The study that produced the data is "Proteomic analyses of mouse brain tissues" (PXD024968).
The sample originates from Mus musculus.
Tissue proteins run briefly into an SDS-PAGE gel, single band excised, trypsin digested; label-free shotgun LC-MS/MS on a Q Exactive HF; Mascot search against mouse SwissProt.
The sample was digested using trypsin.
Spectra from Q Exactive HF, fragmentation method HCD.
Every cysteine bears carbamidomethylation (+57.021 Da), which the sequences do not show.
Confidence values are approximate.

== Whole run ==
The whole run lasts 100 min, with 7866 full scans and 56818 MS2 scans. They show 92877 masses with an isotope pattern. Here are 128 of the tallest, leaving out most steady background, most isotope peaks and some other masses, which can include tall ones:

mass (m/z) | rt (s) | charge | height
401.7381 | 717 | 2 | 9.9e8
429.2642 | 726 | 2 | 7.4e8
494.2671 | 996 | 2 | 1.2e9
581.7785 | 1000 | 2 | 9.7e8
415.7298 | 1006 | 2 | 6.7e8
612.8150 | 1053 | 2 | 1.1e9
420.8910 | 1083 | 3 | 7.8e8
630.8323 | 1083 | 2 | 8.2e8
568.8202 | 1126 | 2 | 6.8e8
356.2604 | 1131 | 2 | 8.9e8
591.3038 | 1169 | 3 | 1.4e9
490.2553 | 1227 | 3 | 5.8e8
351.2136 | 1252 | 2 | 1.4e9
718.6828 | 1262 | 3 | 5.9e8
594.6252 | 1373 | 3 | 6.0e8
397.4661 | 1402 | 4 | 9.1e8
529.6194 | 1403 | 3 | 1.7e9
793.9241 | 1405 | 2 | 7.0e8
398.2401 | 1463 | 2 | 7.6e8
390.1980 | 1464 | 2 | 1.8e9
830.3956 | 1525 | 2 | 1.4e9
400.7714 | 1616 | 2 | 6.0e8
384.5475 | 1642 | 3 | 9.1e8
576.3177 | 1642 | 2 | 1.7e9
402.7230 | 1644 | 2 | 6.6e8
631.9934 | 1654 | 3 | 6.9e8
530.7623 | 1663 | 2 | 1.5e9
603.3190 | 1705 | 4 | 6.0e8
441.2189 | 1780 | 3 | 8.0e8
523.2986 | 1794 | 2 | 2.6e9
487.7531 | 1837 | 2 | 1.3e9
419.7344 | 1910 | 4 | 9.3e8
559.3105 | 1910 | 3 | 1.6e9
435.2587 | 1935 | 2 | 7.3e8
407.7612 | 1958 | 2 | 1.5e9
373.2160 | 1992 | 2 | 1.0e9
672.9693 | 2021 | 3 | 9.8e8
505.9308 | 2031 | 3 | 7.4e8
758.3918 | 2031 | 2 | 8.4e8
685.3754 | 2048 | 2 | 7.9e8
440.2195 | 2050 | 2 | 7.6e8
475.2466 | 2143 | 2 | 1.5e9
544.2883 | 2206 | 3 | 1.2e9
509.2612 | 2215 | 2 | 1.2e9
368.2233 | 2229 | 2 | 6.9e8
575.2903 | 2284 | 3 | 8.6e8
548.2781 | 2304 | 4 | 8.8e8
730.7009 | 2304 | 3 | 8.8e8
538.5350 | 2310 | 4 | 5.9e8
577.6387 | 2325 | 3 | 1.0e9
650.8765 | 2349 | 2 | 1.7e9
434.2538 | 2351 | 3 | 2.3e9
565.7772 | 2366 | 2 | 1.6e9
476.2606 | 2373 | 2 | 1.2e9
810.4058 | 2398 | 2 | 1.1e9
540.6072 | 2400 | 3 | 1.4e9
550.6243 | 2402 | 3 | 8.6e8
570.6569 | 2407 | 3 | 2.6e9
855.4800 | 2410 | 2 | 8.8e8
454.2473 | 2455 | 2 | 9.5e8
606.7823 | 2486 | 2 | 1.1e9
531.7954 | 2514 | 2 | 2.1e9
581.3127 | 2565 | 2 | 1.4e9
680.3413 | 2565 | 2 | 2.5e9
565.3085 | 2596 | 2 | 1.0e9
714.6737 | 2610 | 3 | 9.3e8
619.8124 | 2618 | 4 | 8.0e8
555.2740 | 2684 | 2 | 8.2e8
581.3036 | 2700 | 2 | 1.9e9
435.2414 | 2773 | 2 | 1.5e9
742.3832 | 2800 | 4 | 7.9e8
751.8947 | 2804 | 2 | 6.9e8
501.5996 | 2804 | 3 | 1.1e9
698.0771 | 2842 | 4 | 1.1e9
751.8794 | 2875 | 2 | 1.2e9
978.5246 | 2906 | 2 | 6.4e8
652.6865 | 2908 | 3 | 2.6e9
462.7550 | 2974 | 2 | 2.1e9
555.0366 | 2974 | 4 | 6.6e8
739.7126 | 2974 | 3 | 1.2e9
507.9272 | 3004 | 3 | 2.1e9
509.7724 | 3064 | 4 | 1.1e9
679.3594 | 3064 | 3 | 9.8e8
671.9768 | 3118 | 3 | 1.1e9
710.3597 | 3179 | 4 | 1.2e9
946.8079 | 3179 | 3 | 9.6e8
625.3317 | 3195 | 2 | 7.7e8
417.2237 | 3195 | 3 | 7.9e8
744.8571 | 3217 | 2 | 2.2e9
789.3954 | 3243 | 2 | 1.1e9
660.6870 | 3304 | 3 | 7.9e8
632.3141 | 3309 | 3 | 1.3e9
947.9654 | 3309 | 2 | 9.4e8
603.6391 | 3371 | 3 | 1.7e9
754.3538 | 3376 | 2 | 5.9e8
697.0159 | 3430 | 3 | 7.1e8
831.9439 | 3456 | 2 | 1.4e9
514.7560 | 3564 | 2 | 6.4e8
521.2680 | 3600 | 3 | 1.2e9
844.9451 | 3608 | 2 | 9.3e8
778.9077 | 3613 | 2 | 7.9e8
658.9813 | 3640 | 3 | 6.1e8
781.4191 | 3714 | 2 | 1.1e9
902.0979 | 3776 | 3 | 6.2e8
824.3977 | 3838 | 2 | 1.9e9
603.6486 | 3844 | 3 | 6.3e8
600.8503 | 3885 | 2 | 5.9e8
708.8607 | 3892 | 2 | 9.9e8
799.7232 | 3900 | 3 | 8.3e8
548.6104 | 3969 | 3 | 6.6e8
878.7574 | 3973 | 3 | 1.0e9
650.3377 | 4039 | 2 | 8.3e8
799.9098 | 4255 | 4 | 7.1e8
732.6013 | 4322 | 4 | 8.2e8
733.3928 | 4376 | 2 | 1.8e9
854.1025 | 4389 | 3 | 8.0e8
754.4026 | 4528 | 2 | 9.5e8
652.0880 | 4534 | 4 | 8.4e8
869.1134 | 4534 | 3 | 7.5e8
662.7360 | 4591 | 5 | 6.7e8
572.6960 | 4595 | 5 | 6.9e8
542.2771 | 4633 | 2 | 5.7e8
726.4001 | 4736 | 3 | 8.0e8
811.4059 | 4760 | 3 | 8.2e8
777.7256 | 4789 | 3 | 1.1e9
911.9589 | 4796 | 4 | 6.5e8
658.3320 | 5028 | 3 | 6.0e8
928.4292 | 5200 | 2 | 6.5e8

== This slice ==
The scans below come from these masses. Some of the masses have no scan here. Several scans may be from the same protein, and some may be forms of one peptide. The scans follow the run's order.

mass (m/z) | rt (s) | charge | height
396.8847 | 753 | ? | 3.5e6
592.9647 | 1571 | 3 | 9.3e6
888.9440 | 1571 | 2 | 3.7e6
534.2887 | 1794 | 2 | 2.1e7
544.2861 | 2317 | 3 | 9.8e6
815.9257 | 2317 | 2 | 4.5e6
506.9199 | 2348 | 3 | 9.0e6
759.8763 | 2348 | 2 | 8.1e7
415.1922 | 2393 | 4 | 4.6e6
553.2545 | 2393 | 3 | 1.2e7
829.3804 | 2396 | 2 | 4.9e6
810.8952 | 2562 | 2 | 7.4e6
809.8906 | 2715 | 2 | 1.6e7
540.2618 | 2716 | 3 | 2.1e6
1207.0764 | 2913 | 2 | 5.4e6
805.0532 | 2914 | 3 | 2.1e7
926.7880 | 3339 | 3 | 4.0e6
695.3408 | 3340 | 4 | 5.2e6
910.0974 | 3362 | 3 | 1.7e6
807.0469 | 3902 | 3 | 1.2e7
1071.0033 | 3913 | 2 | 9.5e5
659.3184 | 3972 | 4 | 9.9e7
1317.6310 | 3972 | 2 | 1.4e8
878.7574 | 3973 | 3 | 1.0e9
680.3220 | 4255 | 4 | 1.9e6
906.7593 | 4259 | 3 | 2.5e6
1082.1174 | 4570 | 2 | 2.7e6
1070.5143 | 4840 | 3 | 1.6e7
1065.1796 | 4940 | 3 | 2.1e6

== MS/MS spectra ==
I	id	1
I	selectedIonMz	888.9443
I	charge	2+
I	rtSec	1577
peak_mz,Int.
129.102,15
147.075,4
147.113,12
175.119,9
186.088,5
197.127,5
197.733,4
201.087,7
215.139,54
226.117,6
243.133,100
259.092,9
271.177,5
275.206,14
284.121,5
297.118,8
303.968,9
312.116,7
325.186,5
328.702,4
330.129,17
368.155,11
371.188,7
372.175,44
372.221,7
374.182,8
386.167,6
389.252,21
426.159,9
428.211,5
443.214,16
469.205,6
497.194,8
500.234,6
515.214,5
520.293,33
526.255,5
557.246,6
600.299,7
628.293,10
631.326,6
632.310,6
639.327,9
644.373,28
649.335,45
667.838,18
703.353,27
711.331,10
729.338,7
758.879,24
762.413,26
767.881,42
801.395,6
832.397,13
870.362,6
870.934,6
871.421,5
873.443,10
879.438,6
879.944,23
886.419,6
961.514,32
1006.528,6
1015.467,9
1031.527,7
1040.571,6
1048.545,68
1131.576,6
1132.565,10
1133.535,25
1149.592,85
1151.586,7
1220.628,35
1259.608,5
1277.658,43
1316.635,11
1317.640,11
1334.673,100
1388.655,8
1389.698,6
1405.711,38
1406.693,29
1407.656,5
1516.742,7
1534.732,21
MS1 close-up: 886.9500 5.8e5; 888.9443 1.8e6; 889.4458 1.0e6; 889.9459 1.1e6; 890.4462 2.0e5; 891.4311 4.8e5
Candidates, best first:
#1 LEEAGGATSAQIEMNKK (0.99)
Protein: Myosin-4 (Myh4, Q5SX39) (or a close relative)
Explained peaks: 129.102 is y1-H2O, 147.113 is y1, 186.088 is int(AGG), 201.087 is int(EA), 215.139 is a2, 243.133 is b2, 259.092 is int(EE), 275.206 is y2, 312.116 is int(EEA-H2O), 330.129 is int(EEA), 372.175 is b3, 372.221 is y3-NH3, 374.182 is int(MNK), 389.252 is y3, 443.214 is b4, 500.234 is b5, 520.293 is y4, 557.246 is b6, 600.299 is a7, 628.293 is b7, 631.326 is y5-H2O, 632.310 is y5-NH3, 639.327 is y12++, 649.335 is y5, 667.838 is y13++, 703.353 is y14++, 711.331 is b8-H2O, 729.338 is b8, 758.879 is y15-H2O++, 762.413 is y6, 767.881 is y15++, 832.397 is y16++, 873.443 is y7-NH3, 879.944 is prec-H2O++, 961.514 is y8, 1015.467 is b11, 1031.527 is y9-NH3, 1048.545 is y9, 1131.576 is y10-H2O, 1132.565 is y10-NH3, 1149.592 is y10, 1220.628 is y11, 1277.658 is y12, 1317.640 is y13-NH3, 1334.673 is y13, 1388.655 is b14, 1405.711 is y14, 1516.742 is y15-H2O, 1534.732 is y15

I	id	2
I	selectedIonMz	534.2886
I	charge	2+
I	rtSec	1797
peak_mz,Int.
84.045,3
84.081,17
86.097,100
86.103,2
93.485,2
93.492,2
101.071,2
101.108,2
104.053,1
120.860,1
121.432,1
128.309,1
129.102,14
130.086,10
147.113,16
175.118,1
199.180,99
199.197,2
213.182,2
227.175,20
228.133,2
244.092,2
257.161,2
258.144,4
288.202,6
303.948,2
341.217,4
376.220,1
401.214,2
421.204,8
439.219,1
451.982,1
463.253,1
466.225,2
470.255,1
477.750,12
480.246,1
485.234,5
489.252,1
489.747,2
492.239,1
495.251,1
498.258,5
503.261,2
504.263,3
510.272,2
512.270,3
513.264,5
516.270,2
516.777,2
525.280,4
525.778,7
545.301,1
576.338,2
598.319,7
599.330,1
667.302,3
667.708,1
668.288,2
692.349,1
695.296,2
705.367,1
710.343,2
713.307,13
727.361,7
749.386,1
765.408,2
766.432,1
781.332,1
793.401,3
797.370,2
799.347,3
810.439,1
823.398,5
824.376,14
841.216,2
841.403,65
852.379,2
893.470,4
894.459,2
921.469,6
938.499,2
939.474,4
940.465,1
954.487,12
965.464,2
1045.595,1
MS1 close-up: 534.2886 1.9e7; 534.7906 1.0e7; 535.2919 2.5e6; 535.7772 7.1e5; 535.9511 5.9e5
Candidates, best first:
#1 LINELSTQK and a sodium ion in place of a proton (+21.982 Da), position not fixed by the fragments (0.90)
Protein: Myosin-4 (Myh4, Q5SX39)
Explained peaks: 84.045 is imm(Q-NH3), 84.081 is imm(K-NH3), 86.097 is imm(L/I), 101.071 is imm(Q), 101.108 is imm(K), 129.102 is y1-H2O, 130.086 is y1-NH3, 147.113 is y1, 199.180 is a2, 227.175 is b2, 228.133 is int(IN), 257.161 is y2-H2O, 258.144 is y2-NH3, 341.217 is b3, 376.220 is y3, 421.204 is y7++, 463.253 is y4, 477.750 is y8++, 492.239 is b4, 525.280 is prec-H2O++, 525.778 is prec-NH3++, 576.338 is y5, 692.349 is b6, 710.343 is y6-NH3, 727.361 is y6, 765.408 is a7, 793.401 is b7, 823.398 is y7-H2O, 824.376 is y7-NH3, 841.403 is y7, 893.470 is a8, 921.469 is b8, 954.487 is y8

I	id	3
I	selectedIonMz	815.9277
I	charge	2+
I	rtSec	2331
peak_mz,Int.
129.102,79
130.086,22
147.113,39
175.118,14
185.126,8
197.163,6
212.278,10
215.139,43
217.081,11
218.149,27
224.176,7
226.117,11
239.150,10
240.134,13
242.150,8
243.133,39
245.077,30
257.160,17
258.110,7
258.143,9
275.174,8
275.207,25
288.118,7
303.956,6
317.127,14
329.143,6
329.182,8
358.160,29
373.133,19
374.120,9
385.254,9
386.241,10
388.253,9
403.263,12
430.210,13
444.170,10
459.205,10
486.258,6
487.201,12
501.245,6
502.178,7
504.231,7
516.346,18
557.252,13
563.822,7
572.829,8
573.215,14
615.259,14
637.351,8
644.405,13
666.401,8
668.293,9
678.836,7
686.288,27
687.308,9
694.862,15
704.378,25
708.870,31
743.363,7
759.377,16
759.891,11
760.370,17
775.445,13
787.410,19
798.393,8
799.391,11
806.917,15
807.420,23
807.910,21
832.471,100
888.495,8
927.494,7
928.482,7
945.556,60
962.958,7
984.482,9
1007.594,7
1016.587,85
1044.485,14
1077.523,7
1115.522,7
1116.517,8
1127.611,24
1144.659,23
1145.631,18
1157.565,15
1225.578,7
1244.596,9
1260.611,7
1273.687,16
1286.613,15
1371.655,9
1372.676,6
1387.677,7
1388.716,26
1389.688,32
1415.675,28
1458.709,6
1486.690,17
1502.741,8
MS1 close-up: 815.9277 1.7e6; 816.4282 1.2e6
Candidates, best first:
#1 IEDEQALGMQLQKK (0.99)
Protein: Myosin-4 (Myh4, Q5SX39) (or a close relative)
Explained peaks: 129.102 is y1-H2O, 130.086 is y1-NH3, 147.113 is y1, 185.126 is int(AL), 215.139 is a2, 217.081 is int(ED-CO), 242.150 is int(QL), 243.133 is b2, 245.077 is int(ED), 257.160 is int(QK), 258.110 is int(EQ), 275.207 is y2, 317.127 is int(GMQ), 329.143 is int(EQA), 358.160 is b3, 373.133 is int(DEQ), 374.120 is int(EDE), 385.254 is y3-H2O, 386.241 is y3-NH3, 403.263 is y3, 430.210 is int(LGMQ), 444.170 is int(DEQA), 459.205 is a4, 487.201 is b4, 501.245 is int(MQLQ), 502.178 is int(EDEQ), 516.346 is y4, 572.829 is y10++, 615.259 is b5, 637.351 is y11++, 644.405 is y5, 668.293 is b6-H2O, 686.288 is b6, 694.862 is y12++, 759.377 is y13++, 775.445 is y6, 799.391 is b7, 806.917 is prec-H2O++, 807.420 is prec-NH3++, 832.471 is y7, 945.556 is y8, 1016.587 is y9, 1127.611 is y10-NH3, 1144.659 is y10, 1273.687 is y11, 1388.716 is y12

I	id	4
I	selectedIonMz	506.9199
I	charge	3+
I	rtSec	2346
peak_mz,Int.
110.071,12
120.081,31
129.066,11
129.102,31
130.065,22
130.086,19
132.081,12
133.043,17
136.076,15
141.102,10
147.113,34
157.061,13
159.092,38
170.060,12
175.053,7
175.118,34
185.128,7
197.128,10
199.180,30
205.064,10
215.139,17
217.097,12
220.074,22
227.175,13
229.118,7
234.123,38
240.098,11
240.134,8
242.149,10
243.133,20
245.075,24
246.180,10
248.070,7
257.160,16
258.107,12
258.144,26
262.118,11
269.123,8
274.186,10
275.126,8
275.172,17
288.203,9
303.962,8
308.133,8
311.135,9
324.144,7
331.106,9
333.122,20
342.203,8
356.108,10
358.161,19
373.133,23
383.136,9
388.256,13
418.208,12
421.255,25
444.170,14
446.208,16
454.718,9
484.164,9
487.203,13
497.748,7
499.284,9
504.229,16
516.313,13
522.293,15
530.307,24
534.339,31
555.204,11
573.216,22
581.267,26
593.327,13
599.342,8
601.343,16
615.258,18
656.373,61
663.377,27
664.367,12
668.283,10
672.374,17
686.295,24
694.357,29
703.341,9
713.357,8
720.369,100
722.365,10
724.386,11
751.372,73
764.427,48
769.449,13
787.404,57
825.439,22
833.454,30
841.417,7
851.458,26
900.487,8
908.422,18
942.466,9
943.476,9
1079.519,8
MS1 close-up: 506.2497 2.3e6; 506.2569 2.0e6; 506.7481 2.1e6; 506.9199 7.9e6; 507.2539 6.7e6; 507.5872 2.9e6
Compared with scan 3, the neutral mass is about 112.10 Da lighter. Shared peaks include that scan's b2, b3, b4, b5, b6 and y1. Shifted by that mass, divided by the ion's charge: that scan's y7 to 720.369 (y6 here), y8 to 833.454 (y7 here), y13++ to 703.341 (y12++ here).
Candidates, best first:
#1 IEDEQALGM[Oxidation]QLQK (0.99)
Protein: Myosin-4 (Myh4, Q5SX39) (or a close relative)
Explained peaks: 129.102 is y1-H2O, 130.086 is y1-NH3, 147.113 is y1, 215.139 is a2, 242.149 is int(ALG), 243.133 is b2, 257.160 is y2-H2O, 258.144 is y2-NH3, 275.172 is y2, 333.122 is int(GM[Oxidation]Q), 358.161 is b3, 373.133 is int(DEQ), 388.256 is y3, 444.170 is int(DEQA), 446.208 is int(LGM[Oxidation]Q), 487.203 is b4, 499.284 is y4-NH3, 516.313 is y4, 615.258 is b5, 656.373 is y6-CH4SO, 668.283 is b6-H2O, 686.295 is b6, 703.341 is y12++, 720.369 is y6, 833.454 is y7

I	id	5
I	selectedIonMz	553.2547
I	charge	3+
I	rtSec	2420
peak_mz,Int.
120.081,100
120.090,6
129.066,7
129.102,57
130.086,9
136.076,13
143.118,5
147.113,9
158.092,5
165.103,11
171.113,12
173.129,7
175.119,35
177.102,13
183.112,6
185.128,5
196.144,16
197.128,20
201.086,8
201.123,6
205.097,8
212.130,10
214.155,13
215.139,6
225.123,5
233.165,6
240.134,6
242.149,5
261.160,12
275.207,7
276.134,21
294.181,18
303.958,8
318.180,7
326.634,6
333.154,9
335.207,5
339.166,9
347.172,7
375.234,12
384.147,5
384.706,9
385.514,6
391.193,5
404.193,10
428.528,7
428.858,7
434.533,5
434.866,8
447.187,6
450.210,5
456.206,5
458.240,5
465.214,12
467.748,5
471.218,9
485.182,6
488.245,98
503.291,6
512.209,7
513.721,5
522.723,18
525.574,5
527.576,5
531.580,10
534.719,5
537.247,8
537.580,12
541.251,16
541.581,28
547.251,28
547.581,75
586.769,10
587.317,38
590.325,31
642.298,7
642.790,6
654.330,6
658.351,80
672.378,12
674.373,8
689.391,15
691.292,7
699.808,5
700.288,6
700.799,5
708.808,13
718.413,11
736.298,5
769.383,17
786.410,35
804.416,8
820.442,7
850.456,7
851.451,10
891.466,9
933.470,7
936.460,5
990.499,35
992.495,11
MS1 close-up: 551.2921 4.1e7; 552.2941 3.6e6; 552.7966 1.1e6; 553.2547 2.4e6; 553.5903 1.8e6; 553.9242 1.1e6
Candidates, best first:
#1 QLDEKDAMVSQLSR + a calcium ion in place of two protons (+37.947 Da) (site open) (0.90)
Protein: Myosin-4 (Myh4, Q5SX39)
Explained peaks: 158.092 is y1-NH3, 175.119 is y1, 214.155 is a2, 225.123 is b2-NH3, 242.149 is b2, 339.166 is b3-H2O, 375.234 is y3, 384.147 is b6++, 434.533 is y11+++, 485.182 is b8++, 503.291 is y4, 513.721 is y9-H2O++, 522.723 is y9++, 534.719 is b9++, 547.251 is prec-H2O+++, 547.581 is prec-NH3+++, 586.769 is y10++, 590.325 is y5, 689.391 is y6, 699.808 is y12-H2O++, 700.288 is y12-NH3++, 708.808 is y12++, 820.442 is y7, 891.466 is y8

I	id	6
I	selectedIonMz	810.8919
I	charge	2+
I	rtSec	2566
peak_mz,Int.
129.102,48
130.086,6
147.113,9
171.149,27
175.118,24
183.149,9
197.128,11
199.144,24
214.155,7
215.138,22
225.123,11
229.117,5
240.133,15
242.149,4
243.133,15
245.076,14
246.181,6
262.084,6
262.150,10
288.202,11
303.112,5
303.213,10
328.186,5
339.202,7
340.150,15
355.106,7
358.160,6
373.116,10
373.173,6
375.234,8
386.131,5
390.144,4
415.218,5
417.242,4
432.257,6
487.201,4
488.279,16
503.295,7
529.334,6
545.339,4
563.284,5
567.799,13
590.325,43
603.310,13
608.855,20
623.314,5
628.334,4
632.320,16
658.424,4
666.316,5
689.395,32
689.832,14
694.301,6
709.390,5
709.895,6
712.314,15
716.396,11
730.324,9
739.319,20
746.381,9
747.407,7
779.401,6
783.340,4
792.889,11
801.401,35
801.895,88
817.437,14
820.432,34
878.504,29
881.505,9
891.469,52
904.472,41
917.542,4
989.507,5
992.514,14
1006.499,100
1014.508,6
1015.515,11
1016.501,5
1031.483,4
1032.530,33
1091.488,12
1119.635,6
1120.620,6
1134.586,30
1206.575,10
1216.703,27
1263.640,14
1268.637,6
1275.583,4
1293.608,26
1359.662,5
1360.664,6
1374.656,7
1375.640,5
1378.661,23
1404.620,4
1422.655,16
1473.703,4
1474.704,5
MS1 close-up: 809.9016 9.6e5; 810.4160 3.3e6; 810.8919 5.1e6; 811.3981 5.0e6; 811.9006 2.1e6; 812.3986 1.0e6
Relative to scan 5, this peptide measures about 36.97 Da lighter. Shared peaks include scan 5's y1, y3, y4, y5, y6, y7 and y8.
Candidates, best first:
#1 Q[Deamidated]LDEKDAMVSQLSR (0.90)
Protein: Myosin-4 (Myh4, Q5SX39)
Explained peaks: 175.118 is y1, 214.155 is int(QL-CO), 215.138 is a2, 225.123 is b2-H2O, 229.117 is int(LD), 242.149 is int(QL), 243.133 is b2, 245.076 is int(DE), 262.150 is y2, 340.150 is b3-H2O, 358.160 is b3, 373.173 is int(DEK), 375.234 is y3, 487.201 is b4, 503.295 is y4, 567.799 is y10++, 590.325 is y5, 623.314 is y11-H2O++, 632.320 is y11++, 689.395 is y6, 689.832 is y12++, 712.314 is b6-H2O, 730.324 is b6, 746.381 is y13++, 801.895 is prec-H2O++, 820.432 is y7, 891.469 is y8, 1006.499 is y9, 1134.586 is y10, 1263.640 is y11, 1378.661 is y12

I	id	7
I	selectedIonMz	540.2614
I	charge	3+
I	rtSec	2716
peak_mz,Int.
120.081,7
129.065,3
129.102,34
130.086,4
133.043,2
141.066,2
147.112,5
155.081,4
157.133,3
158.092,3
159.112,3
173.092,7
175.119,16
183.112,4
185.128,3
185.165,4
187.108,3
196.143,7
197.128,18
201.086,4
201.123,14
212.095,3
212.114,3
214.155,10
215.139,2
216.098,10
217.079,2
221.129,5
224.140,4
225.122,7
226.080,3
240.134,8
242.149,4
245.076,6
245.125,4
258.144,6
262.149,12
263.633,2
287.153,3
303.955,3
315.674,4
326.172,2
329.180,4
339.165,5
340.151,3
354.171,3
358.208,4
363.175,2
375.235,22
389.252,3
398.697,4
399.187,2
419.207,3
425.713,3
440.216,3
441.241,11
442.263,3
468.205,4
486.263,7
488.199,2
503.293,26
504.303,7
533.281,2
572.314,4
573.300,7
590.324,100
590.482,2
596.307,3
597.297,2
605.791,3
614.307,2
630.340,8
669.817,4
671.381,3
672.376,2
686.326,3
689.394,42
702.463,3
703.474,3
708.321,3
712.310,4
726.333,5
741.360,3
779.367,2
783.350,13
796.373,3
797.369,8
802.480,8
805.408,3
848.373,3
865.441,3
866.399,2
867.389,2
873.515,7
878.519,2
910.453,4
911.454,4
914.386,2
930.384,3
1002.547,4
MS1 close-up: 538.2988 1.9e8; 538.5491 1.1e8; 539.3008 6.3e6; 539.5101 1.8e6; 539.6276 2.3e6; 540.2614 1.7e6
Relative to scan 6, this peptide measures about 2.01 Da lighter. Recurring here: that scan's y1, y2, y3, y4, y5 and y6.
Candidates, best first:
#1 [Gln->pyro-Glu]-QLDEKDAM[Oxidation]VSQLSR (0.99)
Protein: Myosin-4 (Myh4, Q5SX39)
Explained peaks: 158.092 is y1-NH3, 159.112 is int(VS-CO), 175.119 is y1, 183.112 is int(LS-H2O), 187.108 is int(VS), 197.128 is a2, 201.123 is int(LS), 214.155 is int(QL-CO), 216.098 is int(SQ), 217.079 is int(DE-CO), 225.122 is b2, 240.134 is int(EK-H2O), 242.149 is int(QL), 245.076 is int(DE), 245.125 is y2-NH3, 258.144 is int(EK), 262.149 is y2, 287.153 is y5-NH3++, 329.180 is int(SQL), 340.151 is b3, 358.208 is y3-NH3, 375.235 is y3, 486.263 is y4-NH3, 488.199 is int(DEKD), 503.293 is y4, 572.314 is y5-H2O, 573.300 is y5-NH3, 590.324 is y5, 671.381 is y6-H2O, 689.394 is y6, 712.310 is b6, 783.350 is b7, 930.384 is b8

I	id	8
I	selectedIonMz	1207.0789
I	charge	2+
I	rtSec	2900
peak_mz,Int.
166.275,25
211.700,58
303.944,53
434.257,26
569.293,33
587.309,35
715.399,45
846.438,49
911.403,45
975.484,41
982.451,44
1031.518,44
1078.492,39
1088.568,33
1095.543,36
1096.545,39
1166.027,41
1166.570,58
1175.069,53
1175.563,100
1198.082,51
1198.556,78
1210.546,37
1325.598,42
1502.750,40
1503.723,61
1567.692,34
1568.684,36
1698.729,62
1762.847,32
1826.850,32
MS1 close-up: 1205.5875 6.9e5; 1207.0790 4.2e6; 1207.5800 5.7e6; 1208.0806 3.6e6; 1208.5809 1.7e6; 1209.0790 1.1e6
Candidates, best first:
#1 EKSELKMEIDDLASNM[Oxidation]ETVSK (0.99)
Protein: Myosin-4 (Myh4, Q5SX39)
Explained peaks: 434.257 is y4, 569.293 is b5-H2O, 587.309 is b5, 715.399 is b6, 846.438 is b7, 911.403 is y8, 975.484 is b8, 982.451 is y9, 1078.492 is y19++, 1088.568 is b9, 1095.543 is y10, 1096.545 is y10 13C, 1198.082 is prec-H2O++, 1198.556 is prec-NH3++, 1210.546 is y11, 1325.598 is y12, 1502.750 is b13, 1503.723 is y14-CH4SO, 1567.692 is y14, 1568.684 is y14 13C, 1698.729 is y15, 1762.847 is y16-CH4SO, 1826.850 is y16

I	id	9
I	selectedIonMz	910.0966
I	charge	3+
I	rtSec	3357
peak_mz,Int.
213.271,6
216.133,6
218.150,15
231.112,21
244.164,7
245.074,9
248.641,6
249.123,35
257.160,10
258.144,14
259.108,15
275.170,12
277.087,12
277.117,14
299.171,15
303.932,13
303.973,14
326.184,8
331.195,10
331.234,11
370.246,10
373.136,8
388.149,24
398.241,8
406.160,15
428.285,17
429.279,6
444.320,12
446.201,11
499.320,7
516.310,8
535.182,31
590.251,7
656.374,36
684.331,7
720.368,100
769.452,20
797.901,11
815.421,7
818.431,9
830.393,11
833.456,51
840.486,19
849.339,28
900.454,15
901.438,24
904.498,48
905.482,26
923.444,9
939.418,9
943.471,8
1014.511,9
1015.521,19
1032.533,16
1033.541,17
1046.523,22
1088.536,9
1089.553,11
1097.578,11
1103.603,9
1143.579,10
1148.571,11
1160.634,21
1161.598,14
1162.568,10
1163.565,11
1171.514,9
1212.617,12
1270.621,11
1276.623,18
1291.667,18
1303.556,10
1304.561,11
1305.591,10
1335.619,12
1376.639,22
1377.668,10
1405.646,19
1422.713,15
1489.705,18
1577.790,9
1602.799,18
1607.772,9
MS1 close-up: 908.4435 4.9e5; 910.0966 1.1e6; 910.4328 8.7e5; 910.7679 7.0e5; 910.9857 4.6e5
Compared with scan 4, the neutral mass is about 1209.53 Da heavier. Shared peaks include scan 4's y2, y4, y6 and y7.
Candidates, best first:
#1 EFEM[Oxidation]SNLQSKIEDEQALGM[Oxidation]QLQK (0.99)
Protein: Myosin-4 (Myh4, Q5SX39) (or a close relative)
Explained peaks: 216.133 is int(SK), 245.074 is int(ED), 249.123 is a2, 257.160 is y2-H2O, 258.144 is y2-NH3, 259.108 is b2-H2O, 275.170 is y2, 277.087 is int(EM[Oxidation]), 277.117 is b2, 370.246 is y3-H2O, 373.136 is int(DEQ), 388.149 is b3-H2O, 406.160 is b3, 446.201 is int(LGM[Oxidation]Q), 516.310 is y4, 535.182 is b4-H2O, 656.374 is y6-CH4SO, 720.368 is y6, 769.452 is y7-CH4SO, 815.421 is y14-NH3++, 833.456 is y7, 840.486 is y8-CH4SO, 849.339 is b7-H2O, 904.498 is y8, 939.418 is b16-H2O++, 1015.521 is y9-NH3, 1032.533 is y9, 1033.541 is y9 13C, 1088.536 is y19++, 1143.579 is y10-H2O, 1161.598 is y10, 1212.617 is y11-CH4SO, 1276.623 is y11, 1305.591 is b11-H2O, 1405.646 is y12

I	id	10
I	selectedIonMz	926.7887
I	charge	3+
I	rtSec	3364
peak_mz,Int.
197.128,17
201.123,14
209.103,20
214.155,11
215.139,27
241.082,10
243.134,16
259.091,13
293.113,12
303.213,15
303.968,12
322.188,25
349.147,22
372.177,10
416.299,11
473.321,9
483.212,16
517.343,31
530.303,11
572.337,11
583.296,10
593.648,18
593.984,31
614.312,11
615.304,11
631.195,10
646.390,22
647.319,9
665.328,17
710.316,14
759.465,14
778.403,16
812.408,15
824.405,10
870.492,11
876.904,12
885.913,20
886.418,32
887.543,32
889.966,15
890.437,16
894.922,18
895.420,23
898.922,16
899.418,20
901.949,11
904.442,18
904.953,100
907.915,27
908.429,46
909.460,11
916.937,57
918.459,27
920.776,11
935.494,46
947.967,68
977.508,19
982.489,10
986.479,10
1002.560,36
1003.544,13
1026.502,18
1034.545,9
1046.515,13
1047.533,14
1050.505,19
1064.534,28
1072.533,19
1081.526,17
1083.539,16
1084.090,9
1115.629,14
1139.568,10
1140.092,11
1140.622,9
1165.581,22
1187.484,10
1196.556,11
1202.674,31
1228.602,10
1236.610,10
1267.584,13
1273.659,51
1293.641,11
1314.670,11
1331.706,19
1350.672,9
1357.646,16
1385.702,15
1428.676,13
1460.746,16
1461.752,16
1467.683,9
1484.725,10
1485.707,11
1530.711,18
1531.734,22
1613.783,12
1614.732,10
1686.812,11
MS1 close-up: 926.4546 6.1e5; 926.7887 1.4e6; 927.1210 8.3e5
Candidates, best first:
#1 ELEEISERLEEAGGATSAQIEM[Oxidation]NKK (0.99)
Protein: Myosin-4 (Myh4, Q5SX39) (or a close relative)
Explained peaks: 215.139 is a2, 243.134 is b2, 372.177 is b3, 483.212 is b4-H2O, 583.296 is y10++, 614.312 is b5, 647.319 is y12++, 665.328 is y5, 778.403 is y6, 920.776 is prec-H2O+++, 977.508 is y8, 986.479 is b8, 1046.515 is y9-H2O, 1064.534 is y9, 1139.568 is y21++, 1165.581 is y10, 1228.602 is b10, 1236.610 is y11, 1293.641 is y12, 1350.672 is y13, 1357.646 is b11, 1428.676 is b12, 1467.683 is b13-H2O, 1485.707 is b13, 1613.783 is b15

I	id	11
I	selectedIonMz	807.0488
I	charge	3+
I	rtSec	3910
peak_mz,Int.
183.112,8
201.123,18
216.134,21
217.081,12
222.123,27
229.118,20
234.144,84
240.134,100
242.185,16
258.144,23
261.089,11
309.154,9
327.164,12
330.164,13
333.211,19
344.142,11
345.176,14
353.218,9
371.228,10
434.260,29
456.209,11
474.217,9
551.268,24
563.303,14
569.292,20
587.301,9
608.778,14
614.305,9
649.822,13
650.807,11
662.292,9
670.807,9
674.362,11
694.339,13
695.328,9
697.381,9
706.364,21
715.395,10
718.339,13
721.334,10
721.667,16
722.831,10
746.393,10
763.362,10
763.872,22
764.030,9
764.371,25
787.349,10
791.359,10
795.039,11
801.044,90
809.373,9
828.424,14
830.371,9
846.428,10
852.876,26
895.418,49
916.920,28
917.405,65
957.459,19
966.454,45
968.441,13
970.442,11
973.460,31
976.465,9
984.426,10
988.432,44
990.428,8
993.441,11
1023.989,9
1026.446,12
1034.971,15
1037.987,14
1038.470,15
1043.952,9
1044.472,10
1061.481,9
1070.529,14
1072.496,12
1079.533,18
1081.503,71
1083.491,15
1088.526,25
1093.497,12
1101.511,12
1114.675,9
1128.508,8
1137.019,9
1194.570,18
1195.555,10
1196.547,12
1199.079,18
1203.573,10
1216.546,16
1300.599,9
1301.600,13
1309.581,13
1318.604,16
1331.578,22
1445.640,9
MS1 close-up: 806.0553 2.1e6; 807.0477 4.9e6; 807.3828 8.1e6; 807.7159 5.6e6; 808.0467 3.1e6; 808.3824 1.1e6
Candidates, best first: unknown

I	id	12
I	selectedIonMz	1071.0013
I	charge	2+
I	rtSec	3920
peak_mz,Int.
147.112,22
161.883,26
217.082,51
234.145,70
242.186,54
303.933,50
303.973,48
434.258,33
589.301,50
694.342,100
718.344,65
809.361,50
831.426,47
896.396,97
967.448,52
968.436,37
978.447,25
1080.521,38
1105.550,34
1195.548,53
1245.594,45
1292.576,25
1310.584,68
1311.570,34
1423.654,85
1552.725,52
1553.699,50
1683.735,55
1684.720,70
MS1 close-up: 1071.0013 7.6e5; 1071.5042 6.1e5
Candidates, best first:
#1 SELKMEIDDLASN[Deamidated]METVSK (0.98)
Protein: Myosin-4 (Myh4, Q5SX39)
Explained peaks: 147.112 is y1, 217.082 is b2, 234.145 is y2, 242.186 is int(LK), 434.258 is y4, 589.301 is b5, 694.342 is y6, 718.344 is b6, 809.361 is y7, 831.426 is b7, 896.396 is y8, 967.448 is y9, 1080.521 is y10, 1195.548 is y11, 1245.594 is b11, 1292.576 is y12-H2O, 1310.584 is y12, 1423.654 is y13, 1552.725 is y14, 1683.735 is y15

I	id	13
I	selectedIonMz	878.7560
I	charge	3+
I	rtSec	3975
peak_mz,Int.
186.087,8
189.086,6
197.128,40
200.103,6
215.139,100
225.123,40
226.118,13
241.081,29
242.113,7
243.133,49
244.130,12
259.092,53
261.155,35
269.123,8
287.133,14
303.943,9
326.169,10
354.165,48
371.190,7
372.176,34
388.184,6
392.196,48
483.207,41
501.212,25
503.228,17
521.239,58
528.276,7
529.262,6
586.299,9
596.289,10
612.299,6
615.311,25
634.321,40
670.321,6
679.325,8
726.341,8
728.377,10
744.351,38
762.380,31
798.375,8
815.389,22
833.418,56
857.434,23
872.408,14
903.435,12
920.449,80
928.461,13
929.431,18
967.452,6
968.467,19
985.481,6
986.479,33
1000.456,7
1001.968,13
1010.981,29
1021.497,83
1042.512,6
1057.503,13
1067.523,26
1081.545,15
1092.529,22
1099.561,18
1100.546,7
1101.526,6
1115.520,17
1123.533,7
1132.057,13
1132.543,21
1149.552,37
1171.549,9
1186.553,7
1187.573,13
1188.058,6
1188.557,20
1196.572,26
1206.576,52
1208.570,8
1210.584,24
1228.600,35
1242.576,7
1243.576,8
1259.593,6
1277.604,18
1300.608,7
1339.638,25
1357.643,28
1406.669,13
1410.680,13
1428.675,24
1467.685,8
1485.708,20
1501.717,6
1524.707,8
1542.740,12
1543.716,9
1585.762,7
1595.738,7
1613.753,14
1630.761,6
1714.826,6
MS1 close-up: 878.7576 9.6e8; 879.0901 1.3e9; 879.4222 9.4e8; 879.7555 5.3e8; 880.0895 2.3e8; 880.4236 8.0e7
Compared with scan 10, this peptide measures about 144.10 Da lighter. Recurring here: scan 10's b2, b3, b8, b10, b11, b12, b13 and b15. Shifted by that mass: that scan's y5 to 521.239 (y4 here), y8 to 833.418 (y7 here), y9 to 920.449 (y8 here), y10 to 1021.497 (y9 here), y11 to 1092.529 (y10 here).
Candidates, best first:
#1 ELEEISERLEEAGGATSAQIEMNK (0.99)
Protein: Myosin-4 (Myh4, Q5SX39) (or a close relative)
Explained peaks: 186.087 is int(AGG), 189.086 is int(TS), 200.103 is int(AQ), 215.139 is a2, 225.123 is b2-H2O, 241.081 is int(EE-H2O), 243.133 is b2, 244.130 is y2-NH3, 259.092 is int(EE), 261.155 is y2, 269.123 is int(SAQ-H2O), 287.133 is int(SAQ), 354.165 is b3-H2O, 371.190 is int(QIE), 372.176 is b3, 388.184 is int(TSAQ), 392.196 is y3, 483.207 is b4-H2O, 501.212 is b4, 503.228 is y4-H2O, 521.239 is y4, 528.276 is int(ERLE), 596.289 is b5-H2O, 634.321 is y5, 670.321 is b11-H2O++, 679.325 is b11++, 762.380 is y6, 798.375 is b15-H2O++, 833.418 is y7, 920.449 is y8, 968.467 is b8-H2O, 986.479 is b8, 1001.968 is y19-H2O++, 1010.981 is y19++, 1021.497 is y9, 1057.503 is b20++, 1067.523 is y20++, 1081.545 is b9-H2O, 1092.529 is y10, 1099.561 is b9, 1123.533 is y21-NH3++, 1132.057 is y21++, 1149.552 is y11, 1188.058 is y22-NH3++, 1188.557 is y12-H2O, 1196.572 is y22++, 1206.576 is y12, 1210.584 is b10-H2O, 1228.600 is b10, 1259.593 is y13-H2O, 1277.604 is y13, 1339.638 is b11-H2O, 1357.643 is b11, 1406.669 is y14, 1410.680 is b12-H2O, 1428.675 is b12, 1467.685 is b13-H2O, 1485.708 is b13, 1524.707 is b14-H2O, 1542.740 is b14, 1585.762 is a15, 1595.738 is b15-H2O, 1613.753 is b15, 1630.761 is y16-H2O, 1714.826 is b16

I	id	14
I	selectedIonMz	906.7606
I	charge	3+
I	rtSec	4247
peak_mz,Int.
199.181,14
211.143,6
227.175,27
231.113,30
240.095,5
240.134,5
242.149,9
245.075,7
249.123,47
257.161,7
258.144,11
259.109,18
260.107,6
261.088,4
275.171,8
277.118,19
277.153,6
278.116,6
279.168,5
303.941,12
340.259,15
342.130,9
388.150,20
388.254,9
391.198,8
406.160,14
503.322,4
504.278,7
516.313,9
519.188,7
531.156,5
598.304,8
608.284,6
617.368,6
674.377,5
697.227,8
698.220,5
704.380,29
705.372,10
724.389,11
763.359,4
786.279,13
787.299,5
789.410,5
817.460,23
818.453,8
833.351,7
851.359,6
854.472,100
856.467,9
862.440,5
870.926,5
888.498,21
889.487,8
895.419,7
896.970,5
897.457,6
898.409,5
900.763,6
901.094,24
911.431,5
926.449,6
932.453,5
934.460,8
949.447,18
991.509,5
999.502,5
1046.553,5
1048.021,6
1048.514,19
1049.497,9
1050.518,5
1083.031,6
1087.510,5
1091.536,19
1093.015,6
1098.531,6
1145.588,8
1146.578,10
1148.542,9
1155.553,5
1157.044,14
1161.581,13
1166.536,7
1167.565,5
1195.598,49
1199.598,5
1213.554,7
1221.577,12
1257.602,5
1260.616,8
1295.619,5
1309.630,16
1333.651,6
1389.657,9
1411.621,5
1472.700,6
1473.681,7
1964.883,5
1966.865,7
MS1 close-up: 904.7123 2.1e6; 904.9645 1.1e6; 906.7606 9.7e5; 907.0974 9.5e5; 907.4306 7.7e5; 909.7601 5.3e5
Relative to scan 9, this peptide measures about 10.01 Da lighter. The peaks in common include that scan's b2, b3, y2 and y4.
Candidates, best first:
#1 EFEMSNLQSKIEDEQALGMQLQK, carrying a sodium ion in place of a proton (+21.982 Da) at an undetermined site (0.90)
Protein: Myosin-4 (Myh4, Q5SX39) (or a close relative)
Explained peaks: 242.149 is int(ALG), 249.123 is a2, 257.161 is y2-H2O, 258.144 is y2-NH3, 259.109 is b2-H2O, 275.171 is y2, 277.118 is b2, 388.150 is b3-H2O, 388.254 is y3, 406.160 is b3, 516.313 is y4, 519.188 is b4-H2O, 704.380 is y6, 817.460 is y7, 833.351 is b7-H2O, 851.359 is b7, 888.498 is y8, 900.763 is prec-H2O+++, 901.094 is prec-NH3+++, 934.460 is y16++, 1048.021 is y18++, 1083.031 is y19-NH3++, 1091.536 is y19++, 1145.588 is y10, 1148.542 is y20-NH3++, 1157.044 is y20++, 1213.554 is b21-H2O++, 1221.577 is y21++, 1260.616 is y11

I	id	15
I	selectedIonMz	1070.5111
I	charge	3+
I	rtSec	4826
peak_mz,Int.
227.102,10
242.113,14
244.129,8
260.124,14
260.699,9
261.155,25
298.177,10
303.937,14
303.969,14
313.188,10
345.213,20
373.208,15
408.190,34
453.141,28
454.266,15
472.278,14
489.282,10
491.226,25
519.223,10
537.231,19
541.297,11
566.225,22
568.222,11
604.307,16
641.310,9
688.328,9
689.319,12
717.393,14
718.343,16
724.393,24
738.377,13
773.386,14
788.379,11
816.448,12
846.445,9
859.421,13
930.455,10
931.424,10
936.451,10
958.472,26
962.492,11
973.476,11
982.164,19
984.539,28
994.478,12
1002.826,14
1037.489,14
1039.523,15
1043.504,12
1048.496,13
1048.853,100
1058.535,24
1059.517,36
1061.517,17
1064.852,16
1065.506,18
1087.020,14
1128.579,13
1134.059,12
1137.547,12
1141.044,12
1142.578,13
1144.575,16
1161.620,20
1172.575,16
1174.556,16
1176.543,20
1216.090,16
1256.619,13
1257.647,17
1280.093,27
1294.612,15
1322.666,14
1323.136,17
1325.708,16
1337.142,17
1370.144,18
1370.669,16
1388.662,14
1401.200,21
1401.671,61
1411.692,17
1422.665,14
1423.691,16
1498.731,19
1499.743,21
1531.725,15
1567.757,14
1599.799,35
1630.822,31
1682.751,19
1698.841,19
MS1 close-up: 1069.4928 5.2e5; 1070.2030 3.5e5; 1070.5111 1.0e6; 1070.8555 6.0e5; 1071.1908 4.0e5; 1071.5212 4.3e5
Candidates, best first: none found

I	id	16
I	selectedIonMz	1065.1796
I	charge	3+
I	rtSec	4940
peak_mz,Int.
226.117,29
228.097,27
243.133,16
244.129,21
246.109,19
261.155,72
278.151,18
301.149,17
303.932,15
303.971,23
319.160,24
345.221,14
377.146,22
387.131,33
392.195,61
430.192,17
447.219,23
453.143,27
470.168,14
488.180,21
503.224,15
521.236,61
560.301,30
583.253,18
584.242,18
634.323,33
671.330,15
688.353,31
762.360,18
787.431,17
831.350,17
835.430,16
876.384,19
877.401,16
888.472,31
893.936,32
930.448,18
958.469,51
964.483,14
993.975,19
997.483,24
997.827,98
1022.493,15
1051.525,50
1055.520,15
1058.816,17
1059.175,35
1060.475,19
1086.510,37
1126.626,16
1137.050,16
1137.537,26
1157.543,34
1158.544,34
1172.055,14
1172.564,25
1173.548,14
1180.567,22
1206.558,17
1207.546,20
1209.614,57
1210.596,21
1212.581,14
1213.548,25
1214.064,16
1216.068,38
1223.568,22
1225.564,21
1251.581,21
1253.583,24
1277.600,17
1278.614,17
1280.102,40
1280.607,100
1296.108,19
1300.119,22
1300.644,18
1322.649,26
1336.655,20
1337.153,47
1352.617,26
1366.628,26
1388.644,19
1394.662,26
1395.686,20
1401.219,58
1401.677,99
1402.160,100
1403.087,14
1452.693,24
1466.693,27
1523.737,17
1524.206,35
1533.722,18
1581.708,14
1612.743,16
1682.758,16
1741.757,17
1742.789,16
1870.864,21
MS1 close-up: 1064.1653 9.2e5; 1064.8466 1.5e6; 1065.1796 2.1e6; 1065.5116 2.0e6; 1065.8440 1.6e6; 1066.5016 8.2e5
Candidates, best first:
#1 SDLSRELEEISERLEEAGGATSAQIEMNK at M+1 (0.85)
Protein: Myosin-4 (Myh4, Q5SX39) (or a close relative)
Explained peaks: 244.129 is y2-NH3, 261.155 is y2, 392.195 is y3, 503.224 is y4-H2O, 521.236 is y4, 634.323 is y5, 893.936 is b15++, 930.448 is b8, 958.469 is b16++, 993.975 is b17++, 1022.493 is b18++, 1059.175 is prec-NH3+++, 1086.510 is b20++, 1137.050 is b21++, 1172.055 is b22-NH3++, 1172.564 is b10, 1180.567 is b22++, 1206.558 is y12, 1207.546 is b23-NH3++, 1216.068 is b23++, 1277.600 is y13, 1278.614 is y13 13C, 1280.102 is b24++, 1280.607 is b24++ 13C, 1336.655 is b25++, 1337.153 is b25++ 13C, 1388.644 is b12, 1395.686 is y25++, 1466.693 is b27++, 1523.737 is b28++

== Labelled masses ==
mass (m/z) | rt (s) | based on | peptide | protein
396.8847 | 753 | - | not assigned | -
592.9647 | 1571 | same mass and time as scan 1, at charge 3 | LEEAGGATSAQIEMNKK | Myh4 (or a close relative)
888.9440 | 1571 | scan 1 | LEEAGGATSAQIEMNKK | Myh4 (or a close relative)
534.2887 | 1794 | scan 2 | LINELSTQK plus a sodium ion in place of a proton (+21.982 Da), site not determined | Myh4
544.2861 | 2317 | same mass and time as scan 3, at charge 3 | IEDEQALGMQLQKK | Myh4 (or a close relative)
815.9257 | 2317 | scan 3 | IEDEQALGMQLQKK | Myh4 (or a close relative)
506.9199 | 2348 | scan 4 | IEDEQALGM[Oxidation]QLQK | Myh4 (or a close relative)
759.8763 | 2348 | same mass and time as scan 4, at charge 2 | IEDEQALGM[Oxidation]QLQK | Myh4 (or a close relative)
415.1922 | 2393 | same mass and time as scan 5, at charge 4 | QLDEKDAMVSQLSR with a calcium ion in place of two protons (+37.947 Da) (unlocalised) | Myh4
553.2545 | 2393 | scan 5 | QLDEKDAMVSQLSR with a calcium ion in place of two protons (+37.947 Da) (unlocalised) | Myh4
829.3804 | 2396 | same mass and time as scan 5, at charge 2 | QLDEKDAMVSQLSR with a calcium ion in place of two protons (+37.947 Da) (unlocalised) | Myh4
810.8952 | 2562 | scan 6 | Q[Deamidated]LDEKDAMVSQLSR | Myh4
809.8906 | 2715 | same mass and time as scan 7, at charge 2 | [Gln->pyro-Glu]-QLDEKDAM[Oxidation]VSQLSR | Myh4
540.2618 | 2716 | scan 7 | [Gln->pyro-Glu]-QLDEKDAM[Oxidation]VSQLSR | Myh4
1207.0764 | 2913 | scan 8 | EKSELKMEIDDLASNM[Oxidation]ETVSK | Myh4
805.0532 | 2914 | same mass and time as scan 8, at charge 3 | EKSELKMEIDDLASNM[Oxidation]ETVSK | Myh4
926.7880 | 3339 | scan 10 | ELEEISERLEEAGGATSAQIEM[Oxidation]NKK | Myh4 (or a close relative)
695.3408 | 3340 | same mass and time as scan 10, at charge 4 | ELEEISERLEEAGGATSAQIEM[Oxidation]NKK | Myh4 (or a close relative)
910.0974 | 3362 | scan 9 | EFEM[Oxidation]SNLQSKIEDEQALGM[Oxidation]QLQK | Myh4 (or a close relative)
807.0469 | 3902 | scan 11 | not assigned | -
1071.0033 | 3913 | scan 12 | SELKMEIDDLASN[Deamidated]METVSK | Myh4
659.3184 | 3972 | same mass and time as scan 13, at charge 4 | ELEEISERLEEAGGATSAQIEMNK | Myh4 (or a close relative)
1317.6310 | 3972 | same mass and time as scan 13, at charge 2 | ELEEISERLEEAGGATSAQIEMNK | Myh4 (or a close relative)
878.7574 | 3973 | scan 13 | ELEEISERLEEAGGATSAQIEMNK | Myh4 (or a close relative)
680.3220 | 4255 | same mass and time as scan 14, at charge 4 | EFEMSNLQSKIEDEQALGMQLQK, carrying a sodium ion in place of a proton (+21.982 Da) at an undetermined site | Myh4 (or a close relative)
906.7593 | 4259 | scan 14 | EFEMSNLQSKIEDEQALGMQLQK with a sodium ion in place of a proton (+21.982 Da); the site is not settled | Myh4 (or a close relative)
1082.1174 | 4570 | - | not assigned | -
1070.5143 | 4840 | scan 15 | not assigned | -
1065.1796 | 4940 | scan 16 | SDLSRELEEISERLEEAGGATSAQIEMNK at M+1 | Myh4 (or a close relative)

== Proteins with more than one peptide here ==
- Scans 1, 2, 3, 4, 5, 6, 7, 8, 9, 10, 12, 13, 14 and 16: 11 peptides of Myosin-4 (Myh4, Q5SX39). These scans cover residues 1088-1111, 1141-1170, 1224-1244, 1273-1281 and 1294-1307 of its 1939 residues. 7 of the peptides could also come from a close relative.